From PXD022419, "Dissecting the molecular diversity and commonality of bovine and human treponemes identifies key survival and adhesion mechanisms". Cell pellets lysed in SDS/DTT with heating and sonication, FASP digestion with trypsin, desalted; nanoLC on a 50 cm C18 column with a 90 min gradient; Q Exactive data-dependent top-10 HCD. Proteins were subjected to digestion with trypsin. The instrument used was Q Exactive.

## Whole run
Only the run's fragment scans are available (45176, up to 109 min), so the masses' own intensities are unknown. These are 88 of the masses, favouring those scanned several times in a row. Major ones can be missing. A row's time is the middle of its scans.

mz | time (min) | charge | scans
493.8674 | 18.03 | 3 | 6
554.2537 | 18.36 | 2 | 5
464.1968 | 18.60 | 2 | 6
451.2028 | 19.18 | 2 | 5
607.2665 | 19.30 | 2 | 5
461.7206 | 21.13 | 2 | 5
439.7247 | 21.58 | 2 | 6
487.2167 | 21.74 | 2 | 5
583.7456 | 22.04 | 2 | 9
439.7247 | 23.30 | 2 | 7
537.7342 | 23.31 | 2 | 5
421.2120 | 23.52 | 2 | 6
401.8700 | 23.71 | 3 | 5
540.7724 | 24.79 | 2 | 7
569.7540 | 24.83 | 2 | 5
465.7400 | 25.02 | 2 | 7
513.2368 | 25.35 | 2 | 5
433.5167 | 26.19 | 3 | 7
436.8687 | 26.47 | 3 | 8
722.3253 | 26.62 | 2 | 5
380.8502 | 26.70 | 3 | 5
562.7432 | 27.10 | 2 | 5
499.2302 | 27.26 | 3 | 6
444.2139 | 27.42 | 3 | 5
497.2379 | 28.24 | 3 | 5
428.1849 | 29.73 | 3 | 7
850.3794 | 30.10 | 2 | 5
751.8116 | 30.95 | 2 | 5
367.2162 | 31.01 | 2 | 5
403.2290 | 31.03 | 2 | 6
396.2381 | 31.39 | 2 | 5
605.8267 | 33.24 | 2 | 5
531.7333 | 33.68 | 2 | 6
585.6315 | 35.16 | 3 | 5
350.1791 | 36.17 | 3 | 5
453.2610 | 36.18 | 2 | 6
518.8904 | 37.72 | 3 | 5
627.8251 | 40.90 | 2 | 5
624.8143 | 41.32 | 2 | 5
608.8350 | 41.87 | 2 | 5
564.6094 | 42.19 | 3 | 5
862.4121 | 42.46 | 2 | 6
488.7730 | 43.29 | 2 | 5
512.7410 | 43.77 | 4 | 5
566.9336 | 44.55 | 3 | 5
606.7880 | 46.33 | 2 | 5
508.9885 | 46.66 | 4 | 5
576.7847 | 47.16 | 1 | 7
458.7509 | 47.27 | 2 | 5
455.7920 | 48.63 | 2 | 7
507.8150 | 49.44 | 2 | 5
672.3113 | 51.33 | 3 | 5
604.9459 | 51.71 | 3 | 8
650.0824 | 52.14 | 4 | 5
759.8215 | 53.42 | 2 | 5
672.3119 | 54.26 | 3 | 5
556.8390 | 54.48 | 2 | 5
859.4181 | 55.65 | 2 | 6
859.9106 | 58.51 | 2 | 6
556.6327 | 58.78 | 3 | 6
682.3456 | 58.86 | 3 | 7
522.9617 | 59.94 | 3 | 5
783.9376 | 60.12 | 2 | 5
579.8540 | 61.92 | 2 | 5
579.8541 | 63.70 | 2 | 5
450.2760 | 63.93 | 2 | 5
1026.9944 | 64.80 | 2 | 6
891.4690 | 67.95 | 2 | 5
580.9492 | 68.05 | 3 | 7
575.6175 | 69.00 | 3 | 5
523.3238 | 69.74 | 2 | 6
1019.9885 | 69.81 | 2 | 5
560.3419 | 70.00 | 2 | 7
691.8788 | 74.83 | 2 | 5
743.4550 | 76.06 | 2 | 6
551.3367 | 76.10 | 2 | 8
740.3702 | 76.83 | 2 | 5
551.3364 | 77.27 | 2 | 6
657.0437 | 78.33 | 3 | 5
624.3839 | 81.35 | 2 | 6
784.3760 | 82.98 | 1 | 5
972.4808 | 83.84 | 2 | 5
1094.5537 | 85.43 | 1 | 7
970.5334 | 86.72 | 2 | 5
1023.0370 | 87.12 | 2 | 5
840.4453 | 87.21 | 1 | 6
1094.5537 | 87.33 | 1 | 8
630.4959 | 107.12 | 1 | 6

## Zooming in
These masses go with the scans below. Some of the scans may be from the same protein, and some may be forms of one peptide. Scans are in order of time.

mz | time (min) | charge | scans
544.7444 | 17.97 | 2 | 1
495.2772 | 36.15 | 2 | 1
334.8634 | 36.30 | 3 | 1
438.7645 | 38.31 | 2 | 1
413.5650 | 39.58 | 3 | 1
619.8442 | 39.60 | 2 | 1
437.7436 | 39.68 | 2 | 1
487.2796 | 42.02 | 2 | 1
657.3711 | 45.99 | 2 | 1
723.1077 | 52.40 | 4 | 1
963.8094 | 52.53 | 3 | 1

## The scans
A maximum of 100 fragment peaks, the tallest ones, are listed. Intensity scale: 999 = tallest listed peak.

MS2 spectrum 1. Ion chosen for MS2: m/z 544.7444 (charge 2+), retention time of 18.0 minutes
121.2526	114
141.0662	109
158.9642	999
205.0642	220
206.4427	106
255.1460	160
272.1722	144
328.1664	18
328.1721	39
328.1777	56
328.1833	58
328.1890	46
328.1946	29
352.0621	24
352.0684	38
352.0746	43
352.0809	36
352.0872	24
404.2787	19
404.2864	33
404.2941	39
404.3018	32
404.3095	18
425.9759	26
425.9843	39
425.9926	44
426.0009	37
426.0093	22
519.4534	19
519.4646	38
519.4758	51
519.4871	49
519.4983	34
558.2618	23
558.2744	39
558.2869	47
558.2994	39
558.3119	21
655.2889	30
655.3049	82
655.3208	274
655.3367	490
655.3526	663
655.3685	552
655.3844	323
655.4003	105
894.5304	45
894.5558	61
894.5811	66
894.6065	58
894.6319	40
Best hit: M(+15.99)GGGDPATNPR - very likely
Ion assignments:
  141.0662 b2-64
  205.0642 b2
  255.1460 y2-17
  272.1722 y2
  328.1777 y6(2+)
  558.2994 y5
  655.3526 y6

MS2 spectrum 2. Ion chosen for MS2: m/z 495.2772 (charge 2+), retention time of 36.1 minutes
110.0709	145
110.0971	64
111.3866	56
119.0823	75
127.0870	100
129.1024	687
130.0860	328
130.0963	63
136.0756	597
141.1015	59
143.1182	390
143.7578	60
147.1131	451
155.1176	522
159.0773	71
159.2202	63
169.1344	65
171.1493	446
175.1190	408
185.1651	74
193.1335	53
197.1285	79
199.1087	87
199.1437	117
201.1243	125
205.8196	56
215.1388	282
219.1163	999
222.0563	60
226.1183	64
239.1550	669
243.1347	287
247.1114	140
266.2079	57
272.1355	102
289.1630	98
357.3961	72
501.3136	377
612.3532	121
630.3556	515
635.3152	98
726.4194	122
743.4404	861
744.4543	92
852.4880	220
Best hit: M(+15.99)VLEIVNR - near certain
Ion assignments:
  175.1190 y1
  219.1163 a2
  247.1114 b2
  272.1355 y2-17
  289.1630 y2
  501.3136 y4
  630.3556 y5
  726.4194 y6-17
  743.4404 y6

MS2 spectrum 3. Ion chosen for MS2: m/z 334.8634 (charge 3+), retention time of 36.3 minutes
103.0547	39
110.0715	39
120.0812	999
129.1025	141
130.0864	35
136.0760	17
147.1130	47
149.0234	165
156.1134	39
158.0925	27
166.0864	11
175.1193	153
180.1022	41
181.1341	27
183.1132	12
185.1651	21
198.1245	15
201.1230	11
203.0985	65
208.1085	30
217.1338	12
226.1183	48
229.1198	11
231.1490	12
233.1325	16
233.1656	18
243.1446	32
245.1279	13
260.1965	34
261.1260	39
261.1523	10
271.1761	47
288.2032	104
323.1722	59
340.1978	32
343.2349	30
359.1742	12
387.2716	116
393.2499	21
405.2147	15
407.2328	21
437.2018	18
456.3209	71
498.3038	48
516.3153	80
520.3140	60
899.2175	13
Best hit: KNPFEVIR - near certain
Ion assignments:
  120.0812 imm(F)
  158.0925 y1-17
  175.1193 y1
  201.1230 internal EV-28
  217.1338 internal PF-28
  226.1183 b2-17
  229.1198 internal EV
  243.1446 b2
  245.1279 internal PF
  271.1761 y2-17
  288.2032 y2
  323.1722 b3-17
  340.1978 b3
  359.1742 internal NPF
  387.2716 y3
  498.3038 y4-18
  516.3153 y4

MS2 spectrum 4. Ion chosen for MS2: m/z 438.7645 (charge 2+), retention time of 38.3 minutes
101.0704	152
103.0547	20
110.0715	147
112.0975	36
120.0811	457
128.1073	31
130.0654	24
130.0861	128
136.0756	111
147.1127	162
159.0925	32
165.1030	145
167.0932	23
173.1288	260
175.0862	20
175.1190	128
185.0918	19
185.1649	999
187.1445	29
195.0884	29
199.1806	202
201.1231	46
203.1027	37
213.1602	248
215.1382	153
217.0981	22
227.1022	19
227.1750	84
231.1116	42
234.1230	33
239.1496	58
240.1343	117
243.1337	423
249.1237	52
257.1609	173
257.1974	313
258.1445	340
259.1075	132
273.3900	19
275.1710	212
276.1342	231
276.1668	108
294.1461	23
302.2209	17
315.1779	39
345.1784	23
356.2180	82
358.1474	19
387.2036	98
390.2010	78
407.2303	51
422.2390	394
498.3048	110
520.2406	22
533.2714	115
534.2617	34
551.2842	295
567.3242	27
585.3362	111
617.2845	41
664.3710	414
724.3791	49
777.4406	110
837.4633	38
Best hit: VLIEFQK - near certain
Ion assignments:
  101.0704 imm(Q)
  120.0811 imm(F)
  130.0861 y1-17
  147.1127 y1
  185.1649 a2
  199.1806 internal LI-28
  213.1602 b2
  215.1382 internal IE-28
  227.1750 internal LI
  243.1337 internal IE
  257.1609 y2-18
  258.1445 y2-17
  275.1710 y2
  276.1342 internal FQ
  356.2180 internal LIE
  390.2010 internal IEF
  422.2390 y3
  533.2714 y4-18
  534.2617 y4-17
  551.2842 y4
  664.3710 y5
  777.4406 y6

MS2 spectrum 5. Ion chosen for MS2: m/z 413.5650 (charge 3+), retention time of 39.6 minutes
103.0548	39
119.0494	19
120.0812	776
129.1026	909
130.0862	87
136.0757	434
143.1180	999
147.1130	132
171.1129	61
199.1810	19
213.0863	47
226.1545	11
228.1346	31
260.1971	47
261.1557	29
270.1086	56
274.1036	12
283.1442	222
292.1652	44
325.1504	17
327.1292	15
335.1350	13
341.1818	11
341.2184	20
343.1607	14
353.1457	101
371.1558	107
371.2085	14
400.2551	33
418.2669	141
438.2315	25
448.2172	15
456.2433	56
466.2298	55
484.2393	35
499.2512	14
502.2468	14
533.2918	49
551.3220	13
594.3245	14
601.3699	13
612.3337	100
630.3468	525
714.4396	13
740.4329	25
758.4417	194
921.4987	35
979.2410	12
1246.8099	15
Best hit: GIFYKPDGTLK - near certain
Ion assignments:
  120.0812 imm(F)
  129.1026 y1-18
  130.0862 y1-17
  136.0757 imm(Y)
  143.1180 a2
  147.1130 y1
  171.1129 b2
  213.0863 internal PD
  226.1545 internal KP
  260.1971 y2
  270.1086 internal PDG
  274.1036 internal DGT
  292.1652 internal YK
  341.1818 internal KPD
  371.1558 internal PDGT
  371.2085 y7-17(2+)
  400.2551 y4-18
  418.2669 y4
  484.2393 internal PDGTL
  533.2918 y5
  612.3337 y6-18
  630.3468 y6
  740.4329 y7-18
  758.4417 y7
  921.4987 y8

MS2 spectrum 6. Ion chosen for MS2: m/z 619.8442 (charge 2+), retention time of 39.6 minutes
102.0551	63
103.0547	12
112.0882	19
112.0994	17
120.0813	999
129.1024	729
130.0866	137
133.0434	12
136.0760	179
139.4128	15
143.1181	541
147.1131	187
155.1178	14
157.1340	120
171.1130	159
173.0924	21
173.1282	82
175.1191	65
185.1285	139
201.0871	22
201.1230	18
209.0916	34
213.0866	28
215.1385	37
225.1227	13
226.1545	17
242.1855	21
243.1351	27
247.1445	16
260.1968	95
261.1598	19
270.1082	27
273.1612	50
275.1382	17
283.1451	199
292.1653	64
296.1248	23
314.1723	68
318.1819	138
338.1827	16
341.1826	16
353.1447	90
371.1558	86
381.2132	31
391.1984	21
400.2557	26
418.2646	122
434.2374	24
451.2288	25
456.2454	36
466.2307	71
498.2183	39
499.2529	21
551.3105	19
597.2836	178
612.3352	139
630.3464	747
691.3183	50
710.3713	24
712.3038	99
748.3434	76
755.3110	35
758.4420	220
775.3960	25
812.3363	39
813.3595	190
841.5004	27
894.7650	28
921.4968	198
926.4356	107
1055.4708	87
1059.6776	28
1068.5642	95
Same neutral mass as scan 5, at another charge and at about the same time. Recurring here: scan 5's b2, y1, y2, y4, y6, y7 and y8.
Best hit: GIFYKPDGTLK - near certain
Ion assignments:
  120.0813 imm(F)
  129.1024 y1-18
  130.0866 y1-17
  136.0760 imm(Y)
  143.1181 a2
  147.1131 y1
  171.1130 b2
  213.0866 internal PD
  215.1385 internal TL
  226.1545 internal KP
  242.1855 y2-18
  260.1968 y2
  261.1598 internal IF
  270.1082 internal PDG
  292.1653 internal YK
  318.1819 b3
  341.1826 internal KPD
  371.1558 internal PDGT
  400.2557 y4-18
  418.2646 y4
  612.3352 y6-18
  630.3464 y6
  758.4420 y7
  921.4968 y8
  1068.5642 y9
Probably co-isolated: IAELTDVC(+57.02)YR, 2+, precursor 620.31. Ions: y1 175.1191, b2 185.1285, b3 314.1723, y2 338.1827, y4 597.2836, y5 712.3038, y6 813.3595, y7 926.4356

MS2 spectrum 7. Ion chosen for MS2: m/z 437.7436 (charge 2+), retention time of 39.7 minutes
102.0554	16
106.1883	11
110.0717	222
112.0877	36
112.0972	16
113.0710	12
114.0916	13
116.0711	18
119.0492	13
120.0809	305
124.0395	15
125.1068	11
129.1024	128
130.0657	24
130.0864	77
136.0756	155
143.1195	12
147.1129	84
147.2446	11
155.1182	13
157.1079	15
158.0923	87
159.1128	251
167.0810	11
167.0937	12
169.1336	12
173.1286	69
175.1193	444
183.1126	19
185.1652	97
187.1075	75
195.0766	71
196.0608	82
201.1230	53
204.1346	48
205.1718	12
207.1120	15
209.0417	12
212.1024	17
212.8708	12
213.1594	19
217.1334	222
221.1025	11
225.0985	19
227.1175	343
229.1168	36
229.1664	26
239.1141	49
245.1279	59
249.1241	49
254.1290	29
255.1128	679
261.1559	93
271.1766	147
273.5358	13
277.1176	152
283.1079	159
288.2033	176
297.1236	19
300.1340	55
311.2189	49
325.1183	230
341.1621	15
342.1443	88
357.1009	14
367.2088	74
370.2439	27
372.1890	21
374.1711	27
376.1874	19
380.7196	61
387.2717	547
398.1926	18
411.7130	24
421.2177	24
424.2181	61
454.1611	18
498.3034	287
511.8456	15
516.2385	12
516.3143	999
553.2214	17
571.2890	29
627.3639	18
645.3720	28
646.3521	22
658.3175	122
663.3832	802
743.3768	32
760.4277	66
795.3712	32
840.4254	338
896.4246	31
Against scan 3, the neutral mass is about 128.10 Da lighter. Shared peaks include that scan's y1, y2, y3 and y4. Moved by the same mass: that scan's b3 to 212.1024 (b2 here).
Best hit: NPFEVIR - near certain
Ion assignments:
  102.0554 imm(E)
  112.0877 imm(R-17)
  120.0809 imm(F)
  157.1079 y1-18
  158.0923 y1-17
  175.1193 y1
  185.1652 internal VI-28
  195.0766 b2-17
  212.1024 b2
  213.1594 internal VI
  217.1334 internal PF-28
  229.1168 internal EV
  245.1279 internal PF
  249.1241 internal FE-28
  271.1766 y2-17
  277.1176 internal FE
  288.2033 y2
  341.1621 b3-18
  342.1443 b3-17
  370.2439 y3-17
  374.1711 internal PFE
  376.1874 internal FEV
  380.7196 y6(2+)
  387.2717 y3
  498.3034 y4-18
  516.3143 y4
  645.3720 y5-18
  646.3521 y5-17
  663.3832 y5
Probably co-isolated: LSVLTHSFYGGK, 3+, precursor 436.90. Ions: y1 147.1129, b2 201.1230, y2 204.1346, y3 261.1559, y4 424.2181, y5 571.2890, y6 658.3175, y8 896.4246

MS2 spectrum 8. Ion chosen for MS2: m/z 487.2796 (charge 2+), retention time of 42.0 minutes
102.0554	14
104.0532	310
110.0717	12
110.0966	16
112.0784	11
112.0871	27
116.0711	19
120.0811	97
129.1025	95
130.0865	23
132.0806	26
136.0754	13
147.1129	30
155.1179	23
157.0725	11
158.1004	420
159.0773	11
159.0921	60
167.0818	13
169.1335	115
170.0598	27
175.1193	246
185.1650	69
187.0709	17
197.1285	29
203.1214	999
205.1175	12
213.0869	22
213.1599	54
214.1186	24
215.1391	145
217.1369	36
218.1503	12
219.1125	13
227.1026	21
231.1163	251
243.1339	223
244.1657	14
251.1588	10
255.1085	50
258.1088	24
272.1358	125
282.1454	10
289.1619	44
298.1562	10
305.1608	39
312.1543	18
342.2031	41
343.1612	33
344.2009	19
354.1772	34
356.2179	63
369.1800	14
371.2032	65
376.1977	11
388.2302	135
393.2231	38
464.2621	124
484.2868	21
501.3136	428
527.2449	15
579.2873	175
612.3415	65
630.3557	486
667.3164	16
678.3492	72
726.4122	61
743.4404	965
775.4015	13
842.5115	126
Against scan 2, the neutral mass is about 16.00 Da lighter. Shared peaks include scan 2's y1, y2, y4, y5 and y6. Shifted by that mass: that scan's b2 to 231.1163.
Best hit: MVLEIVNR - near certain
Ion assignments:
  102.0554 imm(E)
  104.0532 imm(M)
  112.0871 imm(R-17)
  175.1193 y1
  185.1650 internal VL-28
  203.1214 a2
  213.1599 internal VL
  214.1186 internal VN
  215.1391 internal LE-28
  231.1163 b2
  243.1339 internal LE
  251.1588 y4(2+)
  272.1358 y2-17
  289.1619 y2
  342.2031 internal VLE
  344.2009 b3
  356.2179 internal LEI
  371.2032 y3-17
  388.2302 y3
  484.2868 y4-17
  501.3136 y4
  612.3415 y5-18
  630.3557 y5
  726.4122 y6-17
  743.4404 y6
  842.5115 y7

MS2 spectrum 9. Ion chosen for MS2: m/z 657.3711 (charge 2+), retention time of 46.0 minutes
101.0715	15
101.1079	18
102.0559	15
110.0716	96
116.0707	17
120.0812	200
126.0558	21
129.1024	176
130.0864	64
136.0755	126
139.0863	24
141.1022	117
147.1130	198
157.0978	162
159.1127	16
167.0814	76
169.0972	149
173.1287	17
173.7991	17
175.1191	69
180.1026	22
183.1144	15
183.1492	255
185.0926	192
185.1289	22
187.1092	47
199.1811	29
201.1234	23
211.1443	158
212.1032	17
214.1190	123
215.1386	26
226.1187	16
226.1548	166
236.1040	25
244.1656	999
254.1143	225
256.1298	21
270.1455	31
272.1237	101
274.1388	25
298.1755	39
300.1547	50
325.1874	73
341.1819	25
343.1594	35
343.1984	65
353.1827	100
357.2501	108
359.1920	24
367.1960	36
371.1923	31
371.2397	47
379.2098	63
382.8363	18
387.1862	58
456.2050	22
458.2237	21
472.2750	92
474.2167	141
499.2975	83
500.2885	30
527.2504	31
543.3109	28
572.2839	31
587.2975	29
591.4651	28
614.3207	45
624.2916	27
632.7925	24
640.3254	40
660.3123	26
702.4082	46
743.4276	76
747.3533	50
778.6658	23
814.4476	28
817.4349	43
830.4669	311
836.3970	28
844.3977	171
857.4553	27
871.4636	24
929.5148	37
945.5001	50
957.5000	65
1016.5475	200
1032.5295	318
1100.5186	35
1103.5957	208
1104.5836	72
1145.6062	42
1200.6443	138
Best hit: IPSSVSSLADIPK - near certain
Ion assignments:
  101.1079 imm(K)
  129.1024 y1-18
  130.0864 y1-17
  147.1130 y1
  157.0978 internal PS-28
  159.1127 internal SV-28
  167.0814 internal PS-18
  169.0972 internal SV-18
  173.1287 internal SL-28
  183.1144 internal SL-18
  183.1492 a2
  185.0926 internal PS
  185.1289 internal LA
  187.1092 internal SV
  201.1234 internal SL
  211.1443 b2
  226.1548 y2-18
  244.1656 y2
  254.1143 internal PSS-18
  256.1298 internal SSV-18
  272.1237 internal PSS
  274.1388 internal SSV
  298.1755 b3
  300.1547 internal LAD
  357.2501 y3
  359.1920 internal SSLA
  367.1960 b4-18
  371.1923 internal PSSV
  387.1862 internal SLAD
  458.2237 internal PSSVS
  472.2750 y4
  543.3109 y5
  640.3254 b7-18
  743.4276 y7
  830.4669 y8
  957.5000 b10
  1016.5475 y10
  1103.5957 y11
  1200.6443 y12

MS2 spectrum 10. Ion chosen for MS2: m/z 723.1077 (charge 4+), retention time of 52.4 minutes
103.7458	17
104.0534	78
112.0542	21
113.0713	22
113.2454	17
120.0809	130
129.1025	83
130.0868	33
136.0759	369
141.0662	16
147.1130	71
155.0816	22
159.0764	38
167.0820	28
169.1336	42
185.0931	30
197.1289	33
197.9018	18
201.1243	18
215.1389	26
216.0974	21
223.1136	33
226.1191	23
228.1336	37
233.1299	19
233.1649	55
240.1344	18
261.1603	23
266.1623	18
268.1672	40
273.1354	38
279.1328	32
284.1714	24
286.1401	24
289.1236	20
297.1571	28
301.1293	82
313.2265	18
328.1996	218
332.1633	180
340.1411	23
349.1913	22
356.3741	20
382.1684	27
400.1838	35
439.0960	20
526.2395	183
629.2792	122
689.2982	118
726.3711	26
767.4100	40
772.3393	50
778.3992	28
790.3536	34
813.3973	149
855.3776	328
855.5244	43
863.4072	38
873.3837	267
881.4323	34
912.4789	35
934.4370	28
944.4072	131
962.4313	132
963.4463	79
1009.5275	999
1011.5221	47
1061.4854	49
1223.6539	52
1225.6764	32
Best hit: HYGPAYTTAVGTMSSAATLPVALNC(+57.02)AHK - very likely
Ion assignments:
  104.0534 imm(M)
  129.1025 y1-18
  130.0868 y1-17
  136.0759 imm(Y)
  141.0662 internal GT-18
  147.1130 y1
  155.0816 internal GP
  159.0764 internal GT
  169.1336 internal PV-28
  197.1289 internal PV
  215.1389 internal TL
  226.1191 internal GPA
  228.1336 internal LN
  266.1623 y2-18
  268.1672 internal PVA
  273.1354 a2
  284.1714 y2
  301.1293 b2
  340.1411 b3-18
  526.2395 b5
  629.2792 y5
  689.2982 b6
  772.3393 b7-18
  790.3536 b7
  813.3973 y7
  873.3837 b8-18
  912.4789 y8
  934.4370 a9
  944.4072 b9-18
  962.4313 b9
  1009.5275 y9
  1061.4854 b10
  1223.6539 y11

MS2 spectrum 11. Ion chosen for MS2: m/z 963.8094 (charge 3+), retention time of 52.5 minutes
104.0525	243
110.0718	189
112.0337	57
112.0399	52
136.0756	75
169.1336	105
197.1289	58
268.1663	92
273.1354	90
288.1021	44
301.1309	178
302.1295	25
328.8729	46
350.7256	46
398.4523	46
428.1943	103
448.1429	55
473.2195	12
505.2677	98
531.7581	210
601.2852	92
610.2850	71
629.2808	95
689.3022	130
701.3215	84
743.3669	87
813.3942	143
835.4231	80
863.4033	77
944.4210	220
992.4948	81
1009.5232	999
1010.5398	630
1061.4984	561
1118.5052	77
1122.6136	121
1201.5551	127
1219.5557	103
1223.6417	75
Same neutral mass as scan 10, at another charge and at about the same time. Shared peaks include scan 10's b2, b6, b10, y5, y7, y9 and y11.
Best hit: HYGPAYTTAVGTMSSAATLPVALNC(+57.02)AHK - very likely
Ion assignments:
  104.0525 imm(M)
  110.0718 imm(H)
  136.0756 imm(Y)
  169.1336 internal PV-28
  197.1289 internal PV
  268.1663 internal PVA
  273.1354 a2
  301.1309 b2
  505.2677 y9(2+)
  601.2852 b12-18(2+)
  610.2850 b12(2+)
  629.2808 y5
  689.3022 b6
  813.3942 y7
  944.4210 b9-18
  992.4948 y9-17
  1009.5232 y9
  1061.4984 b10
  1118.5052 b11
  1122.6136 y10
  1201.5551 b12-18
  1219.5557 b12
  1223.6417 y11

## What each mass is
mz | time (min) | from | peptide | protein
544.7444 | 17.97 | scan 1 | M(+15.99)GGGDPATNPR | Probable transcriptional regulatory protein TPE_1811 (S5ZVG9)
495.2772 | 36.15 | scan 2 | M(+15.99)VLEIVNR | gltP
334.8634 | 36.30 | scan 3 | KNPFEVIR | gltP
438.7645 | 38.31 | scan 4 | VLIEFQK | gltP
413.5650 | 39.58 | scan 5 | GIFYKPDGTLK | gltP
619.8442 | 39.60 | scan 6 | GIFYKPDGTLK | gltP
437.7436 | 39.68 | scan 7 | NPFEVIR | gltP
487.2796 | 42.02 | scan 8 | MVLEIVNR | gltP
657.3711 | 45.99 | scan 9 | IPSSVSSLADIPK | gltP
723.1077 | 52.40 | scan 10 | HYGPAYTTAVGTMSSAATLPVALNC(+57.02)AHK | gltP
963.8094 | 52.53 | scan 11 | HYGPAYTTAVGTMSSAATLPVALNC(+57.02)AHK | gltP

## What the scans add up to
- Scans 2, 3, 4, 5, 6, 7, 8, 9, 10 and 11: 7 peptides of DAACS family dicarboxylate/amino acid:sodium(Na+) or proton (H+) symporter (gltP, S6A8F7, Treponema pedis). These scans cover residues 104-116, 154-168, 226-261 and 381-391 of its 394 residues.